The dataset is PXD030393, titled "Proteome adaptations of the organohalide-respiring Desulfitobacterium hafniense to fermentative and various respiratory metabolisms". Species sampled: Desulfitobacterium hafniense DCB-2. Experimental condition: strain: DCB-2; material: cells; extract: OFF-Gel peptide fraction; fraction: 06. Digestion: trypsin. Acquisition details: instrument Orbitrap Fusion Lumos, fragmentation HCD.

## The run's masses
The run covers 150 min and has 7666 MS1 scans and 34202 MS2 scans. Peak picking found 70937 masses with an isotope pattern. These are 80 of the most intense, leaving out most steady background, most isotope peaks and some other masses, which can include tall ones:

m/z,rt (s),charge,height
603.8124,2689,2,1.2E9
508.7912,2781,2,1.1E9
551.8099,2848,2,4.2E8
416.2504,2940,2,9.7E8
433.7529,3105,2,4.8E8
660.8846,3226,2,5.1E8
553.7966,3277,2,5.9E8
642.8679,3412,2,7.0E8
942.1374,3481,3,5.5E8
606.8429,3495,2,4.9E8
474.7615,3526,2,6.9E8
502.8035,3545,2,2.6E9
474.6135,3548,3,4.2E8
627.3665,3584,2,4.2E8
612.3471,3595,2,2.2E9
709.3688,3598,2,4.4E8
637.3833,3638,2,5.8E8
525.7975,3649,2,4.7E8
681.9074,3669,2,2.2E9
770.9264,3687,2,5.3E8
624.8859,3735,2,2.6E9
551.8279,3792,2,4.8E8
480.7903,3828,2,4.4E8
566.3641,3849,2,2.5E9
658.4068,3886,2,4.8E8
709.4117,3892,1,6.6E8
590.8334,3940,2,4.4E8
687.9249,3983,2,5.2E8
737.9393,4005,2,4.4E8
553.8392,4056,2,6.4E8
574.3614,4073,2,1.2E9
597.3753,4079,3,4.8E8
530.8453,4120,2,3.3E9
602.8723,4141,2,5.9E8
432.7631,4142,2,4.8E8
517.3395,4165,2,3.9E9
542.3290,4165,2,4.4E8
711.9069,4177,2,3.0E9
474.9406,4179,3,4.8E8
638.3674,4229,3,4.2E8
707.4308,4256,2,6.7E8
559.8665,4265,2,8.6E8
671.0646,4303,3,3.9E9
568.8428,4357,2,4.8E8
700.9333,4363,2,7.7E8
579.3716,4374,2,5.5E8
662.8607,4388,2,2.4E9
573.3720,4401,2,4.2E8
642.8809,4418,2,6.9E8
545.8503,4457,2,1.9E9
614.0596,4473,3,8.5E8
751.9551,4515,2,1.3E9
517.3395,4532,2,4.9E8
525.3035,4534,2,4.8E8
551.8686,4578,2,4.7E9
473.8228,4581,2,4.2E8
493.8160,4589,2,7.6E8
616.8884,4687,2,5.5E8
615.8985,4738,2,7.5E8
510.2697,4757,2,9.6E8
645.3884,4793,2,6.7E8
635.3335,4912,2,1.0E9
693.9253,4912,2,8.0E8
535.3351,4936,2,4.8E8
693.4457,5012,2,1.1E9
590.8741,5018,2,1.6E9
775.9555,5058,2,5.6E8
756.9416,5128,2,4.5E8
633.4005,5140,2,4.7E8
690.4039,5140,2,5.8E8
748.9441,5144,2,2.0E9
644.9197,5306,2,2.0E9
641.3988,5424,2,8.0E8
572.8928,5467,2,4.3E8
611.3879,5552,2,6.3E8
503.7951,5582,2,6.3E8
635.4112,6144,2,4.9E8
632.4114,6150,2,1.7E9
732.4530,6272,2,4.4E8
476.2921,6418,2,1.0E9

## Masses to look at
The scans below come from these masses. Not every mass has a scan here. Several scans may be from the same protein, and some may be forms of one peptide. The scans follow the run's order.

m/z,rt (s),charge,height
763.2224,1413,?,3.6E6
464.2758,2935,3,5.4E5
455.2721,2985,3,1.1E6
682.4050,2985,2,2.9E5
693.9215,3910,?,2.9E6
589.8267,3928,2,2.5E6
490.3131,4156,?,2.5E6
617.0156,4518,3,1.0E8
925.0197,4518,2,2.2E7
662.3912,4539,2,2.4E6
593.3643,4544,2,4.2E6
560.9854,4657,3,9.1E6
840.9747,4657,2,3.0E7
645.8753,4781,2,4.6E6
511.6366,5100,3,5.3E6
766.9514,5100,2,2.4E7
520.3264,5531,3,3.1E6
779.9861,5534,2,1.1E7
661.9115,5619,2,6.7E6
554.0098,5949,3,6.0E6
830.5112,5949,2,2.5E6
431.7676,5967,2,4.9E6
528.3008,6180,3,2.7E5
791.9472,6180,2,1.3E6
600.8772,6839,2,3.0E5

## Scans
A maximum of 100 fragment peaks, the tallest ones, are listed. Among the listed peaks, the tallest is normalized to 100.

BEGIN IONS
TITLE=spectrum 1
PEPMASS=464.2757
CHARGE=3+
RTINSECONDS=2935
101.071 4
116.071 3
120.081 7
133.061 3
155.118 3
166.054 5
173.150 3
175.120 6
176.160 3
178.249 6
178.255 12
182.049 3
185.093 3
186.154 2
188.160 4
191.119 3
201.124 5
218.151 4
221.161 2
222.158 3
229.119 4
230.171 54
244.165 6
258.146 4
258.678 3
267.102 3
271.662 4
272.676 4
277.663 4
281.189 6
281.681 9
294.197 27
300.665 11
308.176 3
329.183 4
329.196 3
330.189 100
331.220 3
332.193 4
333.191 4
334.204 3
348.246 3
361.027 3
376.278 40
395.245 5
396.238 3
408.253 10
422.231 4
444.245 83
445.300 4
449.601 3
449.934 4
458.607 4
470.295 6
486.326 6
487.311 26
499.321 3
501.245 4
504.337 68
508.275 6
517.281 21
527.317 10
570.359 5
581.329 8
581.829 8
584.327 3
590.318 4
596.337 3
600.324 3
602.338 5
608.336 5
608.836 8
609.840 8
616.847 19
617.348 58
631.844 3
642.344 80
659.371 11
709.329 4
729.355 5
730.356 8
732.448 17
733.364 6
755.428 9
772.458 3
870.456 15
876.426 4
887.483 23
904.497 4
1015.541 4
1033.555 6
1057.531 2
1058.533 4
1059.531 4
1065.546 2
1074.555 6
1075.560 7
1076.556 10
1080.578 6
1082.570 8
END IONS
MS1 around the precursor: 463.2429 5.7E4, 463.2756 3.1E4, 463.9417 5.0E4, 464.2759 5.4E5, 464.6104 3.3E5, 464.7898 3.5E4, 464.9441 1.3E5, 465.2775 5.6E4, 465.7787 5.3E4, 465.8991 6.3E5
Peak labels: 376.278 y1, 504.337 y2, 732.448 y4, 904.497 y6, 331.220 b1, 244.165 b2++, 272.676 b3++, 659.371 b4, 330.189 b4++, 772.458 b5, 887.483 b6, 444.245 b6++, 1015.541 b7, 508.275 b7++, 486.326 y2-H2O, 487.311 y2-NH3, 602.338 y3-NH3, 470.295 b2-NH3, 527.317 b3-NH3, 642.344 b4-NH3, 755.428 b5-NH3, 870.456 b6-NH3, 201.124 int DI-CO, 229.119 int DI, 101.071 immonium Q, 230.171 cleaved tag
Top hit: (tmt)-TRGDIDQK(tmt)
P(correct): 99%
From: 4Fe-4S ferredoxin iron-sulfur binding domain protein (Dhaf_2122, B8FS20)

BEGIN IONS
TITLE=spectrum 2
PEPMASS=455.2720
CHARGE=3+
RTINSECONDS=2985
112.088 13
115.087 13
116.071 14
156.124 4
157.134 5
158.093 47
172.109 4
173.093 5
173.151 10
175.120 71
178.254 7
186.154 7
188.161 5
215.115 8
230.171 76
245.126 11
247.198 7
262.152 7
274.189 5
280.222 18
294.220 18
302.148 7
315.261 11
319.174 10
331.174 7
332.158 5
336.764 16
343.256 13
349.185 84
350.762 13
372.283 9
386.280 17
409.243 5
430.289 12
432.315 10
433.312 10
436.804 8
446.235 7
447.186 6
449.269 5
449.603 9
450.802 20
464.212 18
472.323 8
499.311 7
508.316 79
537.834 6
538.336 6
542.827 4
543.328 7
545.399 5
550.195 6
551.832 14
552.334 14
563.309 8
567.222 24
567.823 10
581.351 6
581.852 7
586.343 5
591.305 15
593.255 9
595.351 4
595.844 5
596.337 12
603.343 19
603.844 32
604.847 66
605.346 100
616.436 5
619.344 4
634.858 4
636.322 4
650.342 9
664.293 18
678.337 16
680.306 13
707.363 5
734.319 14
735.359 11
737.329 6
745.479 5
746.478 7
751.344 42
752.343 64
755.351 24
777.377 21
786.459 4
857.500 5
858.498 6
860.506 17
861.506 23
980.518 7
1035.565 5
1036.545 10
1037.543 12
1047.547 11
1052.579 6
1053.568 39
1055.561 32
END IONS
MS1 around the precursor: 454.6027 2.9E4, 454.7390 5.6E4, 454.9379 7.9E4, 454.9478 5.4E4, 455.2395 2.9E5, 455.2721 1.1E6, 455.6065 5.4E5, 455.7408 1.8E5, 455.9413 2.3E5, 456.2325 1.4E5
Peak labels: 175.120 y1, 262.152 y2, 349.185 y3, 464.212 y4, 593.255 y5, 664.293 y6, 777.377 y7, 294.220 b1++, 350.762 b2++, 386.280 b3++, 450.802 b4++, 508.316 b5++, 551.832 b6++, 595.351 b7++, 158.093 y1-NH3, 245.126 y2-NH3, 331.174 y3-H2O, 332.158 y3-NH3, 447.186 y4-NH3, 499.311 b5-H2O++, 542.827 b6-H2O++, 586.343 b7-H2O++, 449.269 precursor-H2O+++, 112.088 immonium R-NH3, 230.171 cleaved tag, 552.334 b6++ isotope
Top hit: (tmt)-K(tmt)LAEDSSR
P(correct): 99%
From: Methyl-accepting chemotaxis sensory transducer (Dhaf_4516, B8FWL9)

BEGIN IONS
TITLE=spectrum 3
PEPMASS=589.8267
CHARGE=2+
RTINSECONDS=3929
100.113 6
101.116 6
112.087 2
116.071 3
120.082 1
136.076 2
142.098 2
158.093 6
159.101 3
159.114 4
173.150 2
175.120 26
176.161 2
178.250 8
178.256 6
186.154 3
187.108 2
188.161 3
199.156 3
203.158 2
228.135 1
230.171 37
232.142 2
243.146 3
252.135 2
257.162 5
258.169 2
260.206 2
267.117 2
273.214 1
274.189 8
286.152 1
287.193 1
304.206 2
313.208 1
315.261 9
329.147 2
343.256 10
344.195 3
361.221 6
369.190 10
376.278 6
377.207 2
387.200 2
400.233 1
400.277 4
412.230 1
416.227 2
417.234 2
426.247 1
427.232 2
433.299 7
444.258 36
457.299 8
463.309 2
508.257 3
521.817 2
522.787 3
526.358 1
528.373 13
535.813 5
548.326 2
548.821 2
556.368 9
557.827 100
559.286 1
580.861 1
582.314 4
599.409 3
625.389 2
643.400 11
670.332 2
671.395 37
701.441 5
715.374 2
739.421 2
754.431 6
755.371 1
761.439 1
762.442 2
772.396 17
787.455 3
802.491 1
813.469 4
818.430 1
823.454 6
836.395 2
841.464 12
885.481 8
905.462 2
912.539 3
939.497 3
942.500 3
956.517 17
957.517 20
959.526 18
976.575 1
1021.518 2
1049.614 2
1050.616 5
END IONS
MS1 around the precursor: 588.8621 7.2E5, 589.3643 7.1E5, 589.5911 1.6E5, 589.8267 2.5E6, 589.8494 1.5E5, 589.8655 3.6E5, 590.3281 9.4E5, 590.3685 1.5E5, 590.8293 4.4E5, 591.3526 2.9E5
Peak labels: 175.120 y1, 274.189 y2, 361.221 y3, 508.257 y4, 836.395 y8, 343.256 b1, 400.277 b2, 457.299 b3, 556.368 b4, 671.395 b5, 818.430 b6, 905.462 b7, 158.093 y1-NH3, 257.162 y2-NH3, 344.195 y3-NH3, 444.258 y4-CH4SO, 559.286 y5-CH4SO, 715.374 y7-CH4SO, 772.396 y8-CH4SO, 754.431 b6-CH4SO, 841.464 b7-CH4SO, 315.261 a1, 528.373 a4, 643.400 a5, 557.827 precursor-CH4SO++, 329.147 int GGVD, 112.087 immonium R-NH3, 230.171 cleaved tag
Top hit: (tmt)-LGGVDM(ox)SVR
P(correct): 99%
From: LiaI-LiaF-like transmembrane region domain-containing protein (Dhaf_1234, B8G176)

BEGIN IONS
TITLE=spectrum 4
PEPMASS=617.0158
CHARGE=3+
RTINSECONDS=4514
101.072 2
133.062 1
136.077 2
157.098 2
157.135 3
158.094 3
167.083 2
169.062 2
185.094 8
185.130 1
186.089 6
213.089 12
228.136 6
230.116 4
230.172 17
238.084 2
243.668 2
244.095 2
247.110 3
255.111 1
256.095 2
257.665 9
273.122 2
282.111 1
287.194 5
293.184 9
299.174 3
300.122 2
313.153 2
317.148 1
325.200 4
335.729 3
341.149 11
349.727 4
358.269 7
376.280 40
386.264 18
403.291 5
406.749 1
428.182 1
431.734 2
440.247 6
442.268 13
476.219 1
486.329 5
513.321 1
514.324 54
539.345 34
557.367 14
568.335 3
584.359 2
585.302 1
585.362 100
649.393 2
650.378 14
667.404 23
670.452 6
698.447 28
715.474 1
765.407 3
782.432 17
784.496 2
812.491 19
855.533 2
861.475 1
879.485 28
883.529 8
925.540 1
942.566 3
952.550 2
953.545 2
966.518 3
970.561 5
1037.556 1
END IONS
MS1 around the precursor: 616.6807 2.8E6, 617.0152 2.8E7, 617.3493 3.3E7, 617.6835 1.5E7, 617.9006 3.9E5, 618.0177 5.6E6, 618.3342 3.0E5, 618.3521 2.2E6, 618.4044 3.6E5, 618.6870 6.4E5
Peak labels: 376.280 y1, 539.345 y2, 667.404 y3, 782.432 y4, 879.485 y5, 440.247 y5++, 966.518 y6, 1037.556 y7, 287.194 b1, 386.264 b2, 514.324 b3, 585.362 b4, 698.447 b5, 812.491 b6, 883.529 b7, 970.561 b8, 649.393 y3-H2O, 650.378 y3-NH3, 765.407 y4-NH3, 861.475 y5-H2O, 431.734 y5-NH3++, 568.335 b4-NH3, 952.550 b8-H2O, 358.269 a2, 486.329 a3, 557.367 a4, 670.452 a5, 784.496 a6, 855.533 a7, 942.566 a8, 157.098 int SP-CO, 157.135 int AI-CO, 158.094 int NA-CO, 167.083 int SP-H2O, 185.094 int SP, 185.130 int AI, 186.089 int NA, 213.089 int PD, 228.136 int VQ, 244.095 int DQ, 255.111 int NAS-H2O, 273.122 int NAS, 282.111 int SPD-H2O, 299.174 int VQA, 300.122 int SPD, 341.149 int PDQ, 428.182 int SPDQ, 101.072 immonium Q, 136.077 immonium Y, 230.172 cleaved tag, 953.545 b8-H2O isotope
Top hit: (tmt)-GVQAINASPDQYK(tmt)
P(correct): 99%
From: NMT1/THI5 like domain protein (Dhaf_2659, B8FW73)

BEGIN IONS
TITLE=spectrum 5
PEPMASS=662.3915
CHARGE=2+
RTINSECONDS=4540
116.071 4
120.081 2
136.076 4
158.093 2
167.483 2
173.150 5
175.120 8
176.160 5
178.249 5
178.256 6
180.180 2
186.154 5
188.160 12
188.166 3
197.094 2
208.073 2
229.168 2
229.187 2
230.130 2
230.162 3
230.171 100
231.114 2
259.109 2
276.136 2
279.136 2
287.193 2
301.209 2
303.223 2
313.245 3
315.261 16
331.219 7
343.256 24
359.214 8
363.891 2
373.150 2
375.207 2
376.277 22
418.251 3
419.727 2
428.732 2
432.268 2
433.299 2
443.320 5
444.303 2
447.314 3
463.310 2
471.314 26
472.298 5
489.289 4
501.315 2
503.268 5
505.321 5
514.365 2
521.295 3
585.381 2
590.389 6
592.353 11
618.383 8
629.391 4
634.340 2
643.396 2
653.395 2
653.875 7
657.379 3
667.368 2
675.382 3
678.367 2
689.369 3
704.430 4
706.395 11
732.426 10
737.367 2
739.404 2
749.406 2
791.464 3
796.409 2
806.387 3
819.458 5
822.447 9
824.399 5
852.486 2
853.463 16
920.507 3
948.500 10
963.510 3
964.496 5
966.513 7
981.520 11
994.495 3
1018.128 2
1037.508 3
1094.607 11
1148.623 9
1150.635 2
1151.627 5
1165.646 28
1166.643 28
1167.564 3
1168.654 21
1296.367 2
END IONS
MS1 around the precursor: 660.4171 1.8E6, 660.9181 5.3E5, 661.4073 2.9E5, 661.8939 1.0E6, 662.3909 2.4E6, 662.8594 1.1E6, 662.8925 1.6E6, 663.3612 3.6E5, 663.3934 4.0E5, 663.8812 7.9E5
Peak labels: 376.277 y1, 505.321 y2, 592.353 y3, 706.395 y4, 853.463 y5, 981.520 y6, 343.256 b1, 471.314 b2, 618.383 b3, 732.426 b4, 819.458 b5, 948.500 b6, 689.369 y4-NH3, 963.510 y6-H2O, 964.496 y6-NH3, 315.261 a1, 443.320 a2, 590.389 a3, 704.430 a4, 791.464 a5, 920.507 a6, 653.875 precursor-NH3++, 120.081 immonium F, 230.171 cleaved tag
Top hit: (tmt)-LQFNSEK(tmt)
P(correct): 99%
From: LiaI-LiaF-like transmembrane region domain-containing protein (Dhaf_1234, B8G176)

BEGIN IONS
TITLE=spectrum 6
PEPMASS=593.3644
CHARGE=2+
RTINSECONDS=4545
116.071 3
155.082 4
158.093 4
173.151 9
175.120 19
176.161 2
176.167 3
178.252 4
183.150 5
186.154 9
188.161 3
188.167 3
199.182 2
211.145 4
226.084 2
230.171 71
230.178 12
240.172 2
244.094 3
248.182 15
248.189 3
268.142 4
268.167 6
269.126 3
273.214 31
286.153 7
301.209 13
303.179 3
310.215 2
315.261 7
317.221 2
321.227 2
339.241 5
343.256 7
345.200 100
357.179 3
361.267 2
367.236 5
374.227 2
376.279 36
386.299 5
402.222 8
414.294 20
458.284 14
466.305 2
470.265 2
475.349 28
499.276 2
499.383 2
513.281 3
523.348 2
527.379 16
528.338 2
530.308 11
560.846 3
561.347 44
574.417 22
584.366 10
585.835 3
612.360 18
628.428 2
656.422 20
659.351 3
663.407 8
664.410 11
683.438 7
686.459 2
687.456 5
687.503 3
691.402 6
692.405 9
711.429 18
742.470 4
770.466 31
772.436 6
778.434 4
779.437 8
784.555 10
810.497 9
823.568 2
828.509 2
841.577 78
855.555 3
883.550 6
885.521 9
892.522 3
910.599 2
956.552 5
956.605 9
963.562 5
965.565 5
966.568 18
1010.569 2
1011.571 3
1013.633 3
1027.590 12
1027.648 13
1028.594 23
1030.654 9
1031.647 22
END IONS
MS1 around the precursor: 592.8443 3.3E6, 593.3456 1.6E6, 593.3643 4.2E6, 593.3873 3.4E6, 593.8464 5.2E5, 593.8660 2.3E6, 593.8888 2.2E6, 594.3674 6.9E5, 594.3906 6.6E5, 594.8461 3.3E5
Peak labels: 175.120 y1, 303.179 y2, 530.308 y4, 659.351 y5, 772.436 y6, 885.521 y7, 301.209 b1, 414.294 b2, 527.379 b3, 656.422 b4, 770.466 b5, 883.550 b6, 158.093 y1-NH3, 286.153 y2-NH3, 513.281 y4-NH3, 273.214 a1, 386.299 a2, 499.383 a3, 628.428 a4, 742.470 a5, 855.555 a6, 357.179 int IEN, 470.265 int LIEN, 230.171 cleaved tag
Top hit: (tmt)-ALIENIQR
P(correct): 99%
From: ParB-like partition protein (Dhaf_4953, B8G0K9)

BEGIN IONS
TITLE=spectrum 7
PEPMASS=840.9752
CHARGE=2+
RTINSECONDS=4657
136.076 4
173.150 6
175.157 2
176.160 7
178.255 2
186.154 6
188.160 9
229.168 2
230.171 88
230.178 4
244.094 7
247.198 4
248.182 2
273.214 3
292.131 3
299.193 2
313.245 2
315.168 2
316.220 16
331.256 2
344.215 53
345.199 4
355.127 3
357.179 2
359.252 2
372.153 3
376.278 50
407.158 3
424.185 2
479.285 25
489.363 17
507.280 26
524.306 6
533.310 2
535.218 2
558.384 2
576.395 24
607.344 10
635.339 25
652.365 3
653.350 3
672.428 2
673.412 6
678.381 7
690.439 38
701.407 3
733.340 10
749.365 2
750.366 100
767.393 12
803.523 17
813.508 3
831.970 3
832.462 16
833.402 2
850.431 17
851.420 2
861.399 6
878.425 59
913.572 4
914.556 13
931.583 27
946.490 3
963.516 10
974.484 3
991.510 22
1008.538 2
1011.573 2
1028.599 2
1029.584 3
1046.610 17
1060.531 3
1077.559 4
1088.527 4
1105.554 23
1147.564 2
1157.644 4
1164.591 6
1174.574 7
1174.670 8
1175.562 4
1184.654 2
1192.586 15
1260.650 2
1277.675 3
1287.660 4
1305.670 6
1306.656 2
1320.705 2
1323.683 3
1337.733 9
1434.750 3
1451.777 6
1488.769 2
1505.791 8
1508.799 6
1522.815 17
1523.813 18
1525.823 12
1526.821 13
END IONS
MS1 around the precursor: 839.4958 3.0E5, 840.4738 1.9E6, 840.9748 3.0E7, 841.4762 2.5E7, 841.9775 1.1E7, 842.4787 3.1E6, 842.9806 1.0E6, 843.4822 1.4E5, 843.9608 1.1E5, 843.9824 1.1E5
Peak labels: 376.278 y1, 489.363 y2, 576.395 y3, 690.439 y4, 803.523 y5, 931.583 y6, 1046.610 y7, 1174.670 y8, 1337.733 y9, 344.215 b1, 507.280 b2, 635.339 b3, 750.366 b4, 878.425 b5, 991.510 b6, 1105.554 b7, 1192.586 b8, 1305.670 b9, 359.252 y1-NH3, 558.384 y3-H2O, 672.428 y4-H2O, 673.412 y4-NH3, 913.572 y6-H2O, 914.556 y6-NH3, 1028.599 y7-H2O, 1029.584 y7-NH3, 1157.644 y8-NH3, 1320.705 y9-NH3, 733.340 b4-NH3, 861.399 b5-NH3, 974.484 b6-NH3, 1088.527 b7-NH3, 1174.574 b8-H2O, 1175.562 b8-NH3, 1287.660 b9-H2O, 316.220 a1, 479.285 a2, 607.344 a3, 850.431 a5, 963.516 a6, 1077.559 a7, 1164.591 a8, 1277.675 a9, 831.970 precursor-H2O++, 832.462 precursor-NH3++, 244.094 int QD, 292.131 int YQ, 315.168 int INS, 357.179 int DQI, 372.153 int QDQ, 407.158 int YQD, 535.218 int YQDQ, 136.076 immonium Y, 230.171 cleaved tag
Top hit: (tmt)-NYQDQINSLK(tmt)
P(correct): 99%
From: Tetratricopeptide TPR_2 repeat protein (Dhaf_4917, B8G0H5)

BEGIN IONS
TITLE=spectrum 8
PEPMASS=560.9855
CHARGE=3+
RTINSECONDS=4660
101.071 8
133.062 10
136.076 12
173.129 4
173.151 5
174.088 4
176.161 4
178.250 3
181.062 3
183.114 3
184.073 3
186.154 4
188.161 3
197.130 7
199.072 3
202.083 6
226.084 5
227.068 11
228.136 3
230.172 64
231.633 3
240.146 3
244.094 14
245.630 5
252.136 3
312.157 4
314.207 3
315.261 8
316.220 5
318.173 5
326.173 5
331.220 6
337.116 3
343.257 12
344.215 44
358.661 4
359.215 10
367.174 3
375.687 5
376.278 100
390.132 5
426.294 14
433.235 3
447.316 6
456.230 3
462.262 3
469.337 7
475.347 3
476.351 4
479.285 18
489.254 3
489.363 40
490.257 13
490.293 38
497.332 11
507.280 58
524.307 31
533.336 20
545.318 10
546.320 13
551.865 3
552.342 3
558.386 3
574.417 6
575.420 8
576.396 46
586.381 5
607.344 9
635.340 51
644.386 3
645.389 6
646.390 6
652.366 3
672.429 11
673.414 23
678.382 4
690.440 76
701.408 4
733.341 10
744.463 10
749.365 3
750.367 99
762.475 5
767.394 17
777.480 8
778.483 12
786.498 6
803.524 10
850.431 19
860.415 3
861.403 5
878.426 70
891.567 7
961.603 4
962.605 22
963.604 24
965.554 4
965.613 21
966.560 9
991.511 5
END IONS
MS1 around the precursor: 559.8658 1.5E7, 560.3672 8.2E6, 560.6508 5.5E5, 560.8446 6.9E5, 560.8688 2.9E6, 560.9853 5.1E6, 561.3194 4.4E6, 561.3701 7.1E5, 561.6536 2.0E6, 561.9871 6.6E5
Same neutral mass as scan 7, at another charge and at about the same time. The peaks in common include that scan's b4, b5, b6, y1, y2, y3, y4 and y5.
Peak labels: 376.278 y1, 489.363 y2, 576.396 y3, 690.440 y4, 803.524 y5, 344.215 b1, 507.280 b2, 635.340 b3, 750.367 b4, 878.426 b5, 991.511 b6, 558.386 y3-H2O, 672.429 y4-H2O, 673.414 y4-NH3, 786.498 y5-NH3, 490.257 b2-NH3, 733.341 b4-NH3, 860.415 b5-H2O, 861.403 b5-NH3, 316.220 a1, 479.285 a2, 607.344 a3, 850.431 a5, 174.088 int NS-CO, 184.073 int NS-H2O, 202.083 int NS, 228.136 int IN, 244.094 int QD, 101.071 immonium Q, 136.076 immonium Y, 230.172 cleaved tag
Top hit: (tmt)-NYQDQINSLK(tmt)
P(correct): 99%
From: Tetratricopeptide TPR_2 repeat protein (Dhaf_4917, B8G0H5)

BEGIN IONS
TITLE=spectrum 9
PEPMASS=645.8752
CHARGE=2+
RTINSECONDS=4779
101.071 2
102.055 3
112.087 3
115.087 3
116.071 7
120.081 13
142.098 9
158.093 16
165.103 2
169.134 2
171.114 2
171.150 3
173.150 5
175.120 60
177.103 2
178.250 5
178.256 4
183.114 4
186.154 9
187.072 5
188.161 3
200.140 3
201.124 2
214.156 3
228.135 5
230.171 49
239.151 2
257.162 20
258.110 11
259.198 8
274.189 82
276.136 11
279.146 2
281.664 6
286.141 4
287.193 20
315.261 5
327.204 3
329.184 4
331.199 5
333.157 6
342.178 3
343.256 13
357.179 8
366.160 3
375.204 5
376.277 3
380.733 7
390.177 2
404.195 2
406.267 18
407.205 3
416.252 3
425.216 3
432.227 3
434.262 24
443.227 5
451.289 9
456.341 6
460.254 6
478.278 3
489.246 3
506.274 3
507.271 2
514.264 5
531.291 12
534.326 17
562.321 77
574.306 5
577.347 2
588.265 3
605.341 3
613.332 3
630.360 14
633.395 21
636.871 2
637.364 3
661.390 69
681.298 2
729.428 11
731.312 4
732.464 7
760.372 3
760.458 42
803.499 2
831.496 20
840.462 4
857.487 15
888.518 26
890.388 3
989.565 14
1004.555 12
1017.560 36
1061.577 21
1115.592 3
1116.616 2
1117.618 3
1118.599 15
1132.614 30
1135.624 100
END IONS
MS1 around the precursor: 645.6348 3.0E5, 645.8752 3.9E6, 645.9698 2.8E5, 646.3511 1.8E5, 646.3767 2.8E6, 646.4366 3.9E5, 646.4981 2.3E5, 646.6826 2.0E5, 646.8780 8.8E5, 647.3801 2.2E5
Peak labels: 175.120 y1, 274.189 y2, 460.254 y4, 531.291 y5, 630.360 y6, 729.428 y7, 857.487 y8, 1004.555 y9, 287.193 b1, 434.262 b2, 562.321 b3, 661.390 b4, 760.458 b5, 831.496 b6, 888.518 b7, 1017.560 b8, 158.093 y1-NH3, 257.162 y2-NH3, 443.227 y4-NH3, 514.264 y5-NH3, 613.332 y6-NH3, 840.462 y8-NH3, 416.252 b2-H2O, 259.198 a1, 406.267 a2, 534.326 a3, 633.395 a4, 732.464 a5, 803.499 a6, 989.565 a8, 636.871 precursor-H2O++, 637.364 precursor-NH3++, 171.114 int VA, 187.072 int GE, 200.140 int QV-CO, 228.135 int QV, 258.110 int AGE, 276.136 int FQ, 286.141 int GEV, 327.204 int QVV, 357.179 int VAGE, 375.204 int FQV, 101.071 immonium Q, 102.055 immonium E, 112.087 immonium R-NH3, 120.081 immonium F, 230.171 cleaved tag
Top hit: (tmt)-GFQVVAGEVR
P(correct): 99%
From: Methyl-accepting chemotaxis sensory transducer (Dhaf_4516, B8FWL9)

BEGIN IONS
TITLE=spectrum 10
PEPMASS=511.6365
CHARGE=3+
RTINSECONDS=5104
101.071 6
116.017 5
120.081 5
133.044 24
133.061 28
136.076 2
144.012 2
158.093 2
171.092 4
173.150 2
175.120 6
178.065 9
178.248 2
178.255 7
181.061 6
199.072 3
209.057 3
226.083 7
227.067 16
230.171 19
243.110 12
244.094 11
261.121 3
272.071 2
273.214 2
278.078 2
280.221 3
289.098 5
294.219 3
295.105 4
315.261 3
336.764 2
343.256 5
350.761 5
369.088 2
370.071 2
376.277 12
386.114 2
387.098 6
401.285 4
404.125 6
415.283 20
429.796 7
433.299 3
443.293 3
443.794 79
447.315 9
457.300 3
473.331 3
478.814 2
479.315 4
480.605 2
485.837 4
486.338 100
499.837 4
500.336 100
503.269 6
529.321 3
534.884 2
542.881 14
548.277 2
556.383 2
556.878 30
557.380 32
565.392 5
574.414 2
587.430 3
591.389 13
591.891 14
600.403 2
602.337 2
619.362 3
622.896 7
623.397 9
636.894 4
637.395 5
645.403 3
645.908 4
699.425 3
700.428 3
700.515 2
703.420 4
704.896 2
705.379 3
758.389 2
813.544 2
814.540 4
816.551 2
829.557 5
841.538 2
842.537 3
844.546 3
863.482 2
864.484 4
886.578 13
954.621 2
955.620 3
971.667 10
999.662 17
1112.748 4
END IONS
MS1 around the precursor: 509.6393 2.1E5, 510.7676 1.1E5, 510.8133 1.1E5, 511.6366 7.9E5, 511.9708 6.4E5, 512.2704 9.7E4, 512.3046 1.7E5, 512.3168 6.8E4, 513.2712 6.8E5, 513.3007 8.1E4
Peak labels: 133.061 y1, 261.121 y2, 587.430 b1, 294.219 b1++, 700.515 b2, 350.761 b2++, 829.557 b3, 415.283 b3++, 886.578 b4, 443.794 b4++, 999.662 b5, 500.336 b5++, 1112.748 b6, 556.878 b6++, 636.894 b7++, 243.110 y2-H2O, 244.094 y2-NH3, 404.125 y3-NH3, 971.667 a5, 101.071 immonium Q, 133.044 immonium C(cam), 230.171 cleaved tag, 557.380 b6++ isotope, 637.395 b7++ isotope
Top hit: (tmt)-K(tmt)LEGLIC(cam)QN
P(correct): 99%
From: Phosphate transport regulator (Dhaf_4359, B8FVG2)

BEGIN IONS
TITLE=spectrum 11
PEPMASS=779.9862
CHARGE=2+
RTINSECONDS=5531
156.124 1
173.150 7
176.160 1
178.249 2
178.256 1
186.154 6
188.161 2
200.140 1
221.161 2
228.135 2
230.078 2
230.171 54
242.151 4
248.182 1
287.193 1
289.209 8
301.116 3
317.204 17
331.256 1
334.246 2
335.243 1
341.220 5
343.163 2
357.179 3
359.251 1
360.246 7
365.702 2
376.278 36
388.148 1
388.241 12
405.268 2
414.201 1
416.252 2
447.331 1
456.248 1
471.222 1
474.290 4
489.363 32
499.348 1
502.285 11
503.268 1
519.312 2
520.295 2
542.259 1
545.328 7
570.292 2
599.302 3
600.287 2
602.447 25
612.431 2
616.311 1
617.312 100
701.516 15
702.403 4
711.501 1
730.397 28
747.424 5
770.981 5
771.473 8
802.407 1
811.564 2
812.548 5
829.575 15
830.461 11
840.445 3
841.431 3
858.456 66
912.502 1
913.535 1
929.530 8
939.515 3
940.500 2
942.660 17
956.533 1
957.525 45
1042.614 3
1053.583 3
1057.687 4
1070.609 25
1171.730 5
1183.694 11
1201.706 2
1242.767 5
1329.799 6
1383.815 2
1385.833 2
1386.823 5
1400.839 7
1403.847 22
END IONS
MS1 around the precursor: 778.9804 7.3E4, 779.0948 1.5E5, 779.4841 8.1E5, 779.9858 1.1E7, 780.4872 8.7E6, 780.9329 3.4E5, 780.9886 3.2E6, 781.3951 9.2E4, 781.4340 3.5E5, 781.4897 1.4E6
Peak labels: 376.278 y1, 489.363 y2, 602.447 y3, 701.516 y4, 829.575 y5, 942.660 y6, 1057.687 y7, 1171.730 y8, 1242.767 y9, 317.204 b1, 388.241 b2, 502.285 b3, 617.312 b4, 730.397 b5, 858.456 b6, 957.525 b7, 1070.609 b8, 1183.694 b9, 359.251 y1-NH3, 812.548 y5-NH3, 599.302 b4-H2O, 600.287 b4-NH3, 840.445 b6-H2O, 841.431 b6-NH3, 939.515 b7-H2O, 940.500 b7-NH3, 1053.583 b8-NH3, 289.209 a1, 360.246 a2, 474.290 a3, 702.403 a5, 830.461 a6, 929.530 a7, 1042.614 a8, 770.981 precursor-H2O++, 771.473 precursor-NH3++, 200.140 int QV-CO, 228.135 int QV, 230.078 int ND, 242.151 int IQ, 301.116 int AND, 341.220 int IQV, 343.163 int NDI, 357.179 int DIQ, 414.201 int ANDI, 456.248 int DIQV, 471.222 int NDIQ, 230.171 cleaved tag
Top hit: (tmt)-SANDIQVILK(tmt)
P(correct): 99%
From: Methyl-accepting chemotaxis sensory transducer (Dhaf_4516, B8FWL9)

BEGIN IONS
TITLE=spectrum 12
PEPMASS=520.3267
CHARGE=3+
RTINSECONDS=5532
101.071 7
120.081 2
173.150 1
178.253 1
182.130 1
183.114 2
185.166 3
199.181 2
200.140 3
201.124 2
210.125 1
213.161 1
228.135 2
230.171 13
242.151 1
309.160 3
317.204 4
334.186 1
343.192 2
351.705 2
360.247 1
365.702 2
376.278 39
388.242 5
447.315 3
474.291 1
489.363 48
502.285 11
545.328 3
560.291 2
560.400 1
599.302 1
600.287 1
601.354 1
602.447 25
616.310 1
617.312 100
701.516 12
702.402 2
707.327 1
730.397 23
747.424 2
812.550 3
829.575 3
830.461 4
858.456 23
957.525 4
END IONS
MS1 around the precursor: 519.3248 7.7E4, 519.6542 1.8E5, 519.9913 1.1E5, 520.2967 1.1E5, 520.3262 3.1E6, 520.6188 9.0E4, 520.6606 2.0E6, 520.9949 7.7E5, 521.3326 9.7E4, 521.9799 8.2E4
The same neutral mass as scan 11, at another charge and at about the same time. Recurring here: scan 11's b5, b6, b7, y1, y2, y3, y4 and y5.
Peak labels: 376.278 y1, 489.363 y2, 602.447 y3, 701.516 y4, 829.575 y5, 317.204 b1, 388.242 b2, 502.285 b3, 617.312 b4, 730.397 b5, 858.456 b6, 957.525 b7, 812.550 y5-NH3, 599.302 b4-H2O, 600.287 b4-NH3, 360.247 a2, 474.291 a3, 702.402 a5, 830.461 a6, 185.166 int VI-CO, 200.140 int QV-CO, 213.161 int VI, 228.135 int QV, 242.151 int IQ, 101.071 immonium Q, 230.171 cleaved tag
Top hit: (tmt)-SANDIQVILK(tmt)
P(correct): 99%
From: Methyl-accepting chemotaxis sensory transducer (Dhaf_4516, B8FWL9)

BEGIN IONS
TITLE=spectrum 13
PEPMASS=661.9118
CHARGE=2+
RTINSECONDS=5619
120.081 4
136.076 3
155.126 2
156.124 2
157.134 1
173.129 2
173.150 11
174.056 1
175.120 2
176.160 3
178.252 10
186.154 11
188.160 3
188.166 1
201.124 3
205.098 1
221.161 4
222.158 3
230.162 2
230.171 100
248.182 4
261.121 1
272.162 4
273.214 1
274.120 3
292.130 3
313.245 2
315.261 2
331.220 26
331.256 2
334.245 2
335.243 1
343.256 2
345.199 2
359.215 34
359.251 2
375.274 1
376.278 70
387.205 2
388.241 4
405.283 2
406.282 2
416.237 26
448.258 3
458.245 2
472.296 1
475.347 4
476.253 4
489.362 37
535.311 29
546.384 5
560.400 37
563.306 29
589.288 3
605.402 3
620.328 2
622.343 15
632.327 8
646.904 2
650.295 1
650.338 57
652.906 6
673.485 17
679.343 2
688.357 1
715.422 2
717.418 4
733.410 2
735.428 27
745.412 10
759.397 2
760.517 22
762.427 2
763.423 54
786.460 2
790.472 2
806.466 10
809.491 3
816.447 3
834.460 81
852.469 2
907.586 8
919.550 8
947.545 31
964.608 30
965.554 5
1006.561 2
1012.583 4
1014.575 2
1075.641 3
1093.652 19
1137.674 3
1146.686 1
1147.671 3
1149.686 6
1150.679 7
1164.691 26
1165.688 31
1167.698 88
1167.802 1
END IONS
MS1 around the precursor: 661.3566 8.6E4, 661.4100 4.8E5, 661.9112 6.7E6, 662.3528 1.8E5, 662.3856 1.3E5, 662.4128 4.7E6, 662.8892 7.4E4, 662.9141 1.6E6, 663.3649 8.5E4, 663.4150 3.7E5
Peak labels: 376.278 y1, 489.362 y2, 560.400 y3, 673.485 y4, 760.517 y5, 907.586 y6, 964.608 y7, 359.215 b1, 416.237 b2, 563.306 b3, 650.338 b4, 763.423 b5, 834.460 b6, 947.545 b7, 359.251 y1-NH3, 632.327 b4-H2O, 745.412 b5-H2O, 816.447 b6-H2O, 331.220 a1, 388.241 a2, 535.311 a3, 622.343 a4, 735.428 a5, 806.466 a6, 919.550 a7, 652.906 precursor-H2O++, 173.129 int SL-CO, 201.124 int SL, 205.098 int GF, 272.162 int SLA, 274.120 int GFS-H2O, 292.130 int GFS, 120.081 immonium F, 230.171 cleaved tag
Top hit: (tmt)-EGFSLAIK(tmt)
P(correct): 99%
From: Methyl-accepting chemotaxis sensory transducer (Dhaf_4516, B8FWL9)

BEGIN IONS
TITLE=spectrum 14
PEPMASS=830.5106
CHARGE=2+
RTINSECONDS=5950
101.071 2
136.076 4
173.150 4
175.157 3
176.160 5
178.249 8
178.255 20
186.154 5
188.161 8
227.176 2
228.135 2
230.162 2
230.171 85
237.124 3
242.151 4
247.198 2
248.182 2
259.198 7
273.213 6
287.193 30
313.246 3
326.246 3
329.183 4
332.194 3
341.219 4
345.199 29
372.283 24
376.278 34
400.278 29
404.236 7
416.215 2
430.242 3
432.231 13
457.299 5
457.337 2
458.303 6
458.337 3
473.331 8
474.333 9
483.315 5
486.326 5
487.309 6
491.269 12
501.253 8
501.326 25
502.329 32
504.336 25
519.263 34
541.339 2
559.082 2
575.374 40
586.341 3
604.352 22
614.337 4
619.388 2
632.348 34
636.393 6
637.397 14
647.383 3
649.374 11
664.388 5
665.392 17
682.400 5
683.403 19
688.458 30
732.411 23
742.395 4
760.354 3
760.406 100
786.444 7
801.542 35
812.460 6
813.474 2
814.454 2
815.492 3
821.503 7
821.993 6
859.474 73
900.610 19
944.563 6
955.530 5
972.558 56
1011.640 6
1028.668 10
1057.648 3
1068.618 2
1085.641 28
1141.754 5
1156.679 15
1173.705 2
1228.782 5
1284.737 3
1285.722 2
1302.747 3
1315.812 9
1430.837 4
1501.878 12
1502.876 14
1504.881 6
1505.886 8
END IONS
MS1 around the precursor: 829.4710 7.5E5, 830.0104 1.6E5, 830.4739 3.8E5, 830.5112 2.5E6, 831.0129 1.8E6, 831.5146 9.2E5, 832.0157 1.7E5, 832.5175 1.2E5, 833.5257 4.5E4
Peak labels: 376.278 y1, 504.336 y2, 575.374 y3, 688.458 y4, 801.542 y5, 900.610 y6, 1028.668 y7, 1141.754 y8, 1228.782 y9, 1315.812 y10, 345.199 b1, 432.231 b2, 519.263 b3, 632.348 b4, 760.406 b5, 859.474 b6, 972.558 b7, 1085.641 b8, 1156.679 b9, 1284.737 b10, 486.326 y2-H2O, 487.309 y2-NH3, 1011.640 y7-NH3, 501.253 b3-H2O, 614.337 b4-H2O, 742.395 b5-H2O, 955.530 b7-NH3, 1068.618 b8-NH3, 404.236 a2, 491.269 a3, 604.352 a4, 732.411 a5, 944.563 a7, 1057.648 a8, 821.503 precursor-H2O++, 821.993 precursor-NH3++, 227.176 int LL, 228.135 int QV, 242.151 int LQ, 326.246 int VLL, 329.183 int SLQ, 341.219 int LQV, 416.215 int SSLQ, 101.071 immonium Q, 230.171 cleaved tag
Top hit: (tmt)-DSSLQVLLAQK(tmt)
P(correct): 99%
From: ParB-like partition protein (Dhaf_4953, B8G0K9)

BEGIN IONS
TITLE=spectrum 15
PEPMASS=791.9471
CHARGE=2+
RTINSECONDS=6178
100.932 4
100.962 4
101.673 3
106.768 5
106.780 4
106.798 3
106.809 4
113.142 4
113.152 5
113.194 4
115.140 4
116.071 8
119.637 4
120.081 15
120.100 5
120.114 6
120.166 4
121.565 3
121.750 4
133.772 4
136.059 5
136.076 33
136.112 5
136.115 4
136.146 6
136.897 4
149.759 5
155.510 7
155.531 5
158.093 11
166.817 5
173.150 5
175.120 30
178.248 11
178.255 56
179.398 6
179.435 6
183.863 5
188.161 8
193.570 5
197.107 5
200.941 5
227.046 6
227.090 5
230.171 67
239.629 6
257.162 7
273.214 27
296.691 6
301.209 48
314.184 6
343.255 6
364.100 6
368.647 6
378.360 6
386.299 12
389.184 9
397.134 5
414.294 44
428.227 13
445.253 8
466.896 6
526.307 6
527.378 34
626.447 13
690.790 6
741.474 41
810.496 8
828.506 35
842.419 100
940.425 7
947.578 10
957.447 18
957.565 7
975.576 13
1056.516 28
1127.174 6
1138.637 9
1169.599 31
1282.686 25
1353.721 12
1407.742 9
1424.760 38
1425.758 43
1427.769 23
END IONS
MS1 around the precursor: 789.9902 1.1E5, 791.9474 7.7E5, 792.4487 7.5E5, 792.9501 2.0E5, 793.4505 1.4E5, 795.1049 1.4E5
Peak labels: 175.120 y1, 445.253 y4, 842.419 y7, 957.447 y8, 1056.516 y9, 1169.599 y10, 1282.686 y11, 301.209 b1, 414.294 b2, 527.378 b3, 626.447 b4, 741.474 b5, 828.506 b6, 975.576 b7, 1138.637 b8, 158.093 y1-NH3, 257.162 y2-NH3, 314.184 y3-NH3, 428.227 y4-NH3, 940.425 y8-NH3, 810.496 b6-H2O, 957.565 b7-H2O, 273.214 a1, 386.299 a2, 947.578 a7, 120.081 immonium F, 136.076 immonium Y, 230.171 cleaved tag
Top hit: (tmt)-ALLVDSFYNGVR
P(correct): 99%
From: 4Fe-4S ferredoxin iron-sulfur binding domain protein (Dhaf_2122, B8FS20)

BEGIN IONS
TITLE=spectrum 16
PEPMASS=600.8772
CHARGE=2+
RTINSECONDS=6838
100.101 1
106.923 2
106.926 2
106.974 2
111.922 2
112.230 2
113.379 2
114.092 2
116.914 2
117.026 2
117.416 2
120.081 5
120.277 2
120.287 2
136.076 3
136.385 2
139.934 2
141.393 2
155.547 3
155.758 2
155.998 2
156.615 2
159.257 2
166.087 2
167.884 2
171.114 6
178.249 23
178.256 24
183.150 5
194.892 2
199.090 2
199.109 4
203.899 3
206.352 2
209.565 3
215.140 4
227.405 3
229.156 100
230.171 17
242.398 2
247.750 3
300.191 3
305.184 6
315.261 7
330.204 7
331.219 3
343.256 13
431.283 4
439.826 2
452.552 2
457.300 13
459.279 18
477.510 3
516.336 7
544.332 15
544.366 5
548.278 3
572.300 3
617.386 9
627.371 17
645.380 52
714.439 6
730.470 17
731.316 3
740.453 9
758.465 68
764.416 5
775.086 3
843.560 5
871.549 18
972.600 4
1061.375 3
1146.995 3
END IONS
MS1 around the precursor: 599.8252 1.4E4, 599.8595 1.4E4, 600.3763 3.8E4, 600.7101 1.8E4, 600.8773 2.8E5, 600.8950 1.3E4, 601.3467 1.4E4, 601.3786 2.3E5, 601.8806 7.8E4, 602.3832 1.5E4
Peak labels: 229.156 y2, 330.204 y3, 343.256 b1, 457.300 b2, 544.332 b3, 645.380 b4, 758.465 b5, 871.549 b6, 972.600 b7, 114.092 y1-H2O, 627.371 b4-H2O, 740.453 b5-H2O, 315.261 a1, 516.336 a3, 617.386 a4, 730.470 a5, 843.560 a6, 171.114 int TP-CO, 199.109 int TP, 215.140 int TL, 230.171 cleaved tag
Top hit: (tmt)-LNSTLITPL
P(correct): 99%
From: Phosphate transport regulator (Dhaf_4359, B8FVG2)

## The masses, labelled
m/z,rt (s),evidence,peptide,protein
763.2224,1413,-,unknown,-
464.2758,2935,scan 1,(tmt)-TRGDIDQK(tmt),4Fe-4S ferredoxin iron-sulfur binding domain protein (B8FS20)
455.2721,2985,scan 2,(tmt)-K(tmt)LAEDSSR,Methyl-accepting chemotaxis sensory transducer (B8FWL9)
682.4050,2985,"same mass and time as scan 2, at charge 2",(tmt)-K(tmt)LAEDSSR,Methyl-accepting chemotaxis sensory transducer (B8FWL9)
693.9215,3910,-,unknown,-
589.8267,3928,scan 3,(tmt)-LGGVDM(ox)SVR,LiaI-LiaF-like transmembrane region domain-containing protein (B8G176)
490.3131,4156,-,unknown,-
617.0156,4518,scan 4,(tmt)-GVQAINASPDQYK(tmt),NMT1/THI5 like domain protein (B8FW73)
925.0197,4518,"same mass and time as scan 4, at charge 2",(tmt)-GVQAINASPDQYK(tmt),NMT1/THI5 like domain protein (B8FW73)
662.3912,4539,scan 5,(tmt)-LQFNSEK(tmt),LiaI-LiaF-like transmembrane region domain-containing protein (B8G176)
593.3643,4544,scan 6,(tmt)-ALIENIQR,ParB-like partition protein (B8G0K9)
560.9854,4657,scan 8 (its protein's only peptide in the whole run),(tmt)-NYQDQINSLK(tmt),Tetratricopeptide TPR_2 repeat protein (B8G0H5) (rests on one peptide)
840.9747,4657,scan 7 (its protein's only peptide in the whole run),(tmt)-NYQDQINSLK(tmt),Tetratricopeptide TPR_2 repeat protein (B8G0H5) (rests on one peptide)
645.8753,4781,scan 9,(tmt)-GFQVVAGEVR,Methyl-accepting chemotaxis sensory transducer (B8FWL9)
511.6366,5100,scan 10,(tmt)-K(tmt)LEGLIC(cam)QN,Phosphate transport regulator (B8FVG2)
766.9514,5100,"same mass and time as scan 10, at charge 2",(tmt)-K(tmt)LEGLIC(cam)QN,Phosphate transport regulator (B8FVG2)
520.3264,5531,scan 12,(tmt)-SANDIQVILK(tmt),Methyl-accepting chemotaxis sensory transducer (B8FWL9)
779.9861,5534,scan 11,(tmt)-SANDIQVILK(tmt),Methyl-accepting chemotaxis sensory transducer (B8FWL9)
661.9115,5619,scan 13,(tmt)-EGFSLAIK(tmt),Methyl-accepting chemotaxis sensory transducer (B8FWL9)
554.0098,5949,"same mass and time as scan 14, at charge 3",(tmt)-DSSLQVLLAQK(tmt),ParB-like partition protein (B8G0K9)
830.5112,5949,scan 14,(tmt)-DSSLQVLLAQK(tmt),ParB-like partition protein (B8G0K9)
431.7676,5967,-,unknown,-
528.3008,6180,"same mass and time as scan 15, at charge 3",(tmt)-ALLVDSFYNGVR,4Fe-4S ferredoxin iron-sulfur binding domain protein (B8FS20)
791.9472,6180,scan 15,(tmt)-ALLVDSFYNGVR,4Fe-4S ferredoxin iron-sulfur binding domain protein (B8FS20)
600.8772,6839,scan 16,(tmt)-LNSTLITPL,Phosphate transport regulator (B8FVG2)

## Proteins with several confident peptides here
- Scans 1 and 15: 2 peptides of 4Fe-4S ferredoxin iron-sulfur binding domain protein (Dhaf_2122, B8FS20). These scans cover residues 81-92 and 111-118 of its 421 residues.
- Scans 2, 9, 11, 12 and 13: 4 peptides of Methyl-accepting chemotaxis sensory transducer (Dhaf_4516, B8FWL9). These scans cover residues 75-82 and 207-234 of its 285 residues.
- Scans 3 and 5: 2 peptides of LiaI-LiaF-like transmembrane region domain-containing protein (Dhaf_1234, B8G176). These scans cover residues 116-124 and 164-170 of its 320 residues.
- Scans 6 and 14: 2 peptides of ParB-like partition protein (Dhaf_4953, B8G0K9). These scans cover residues 110-117 and 189-199 of its 283 residues.
- Scans 10 and 16: 2 peptides of Phosphate transport regulator (Dhaf_4359, B8FVG2). These scans cover residues 28-36 and 64-72 of its 208 residues.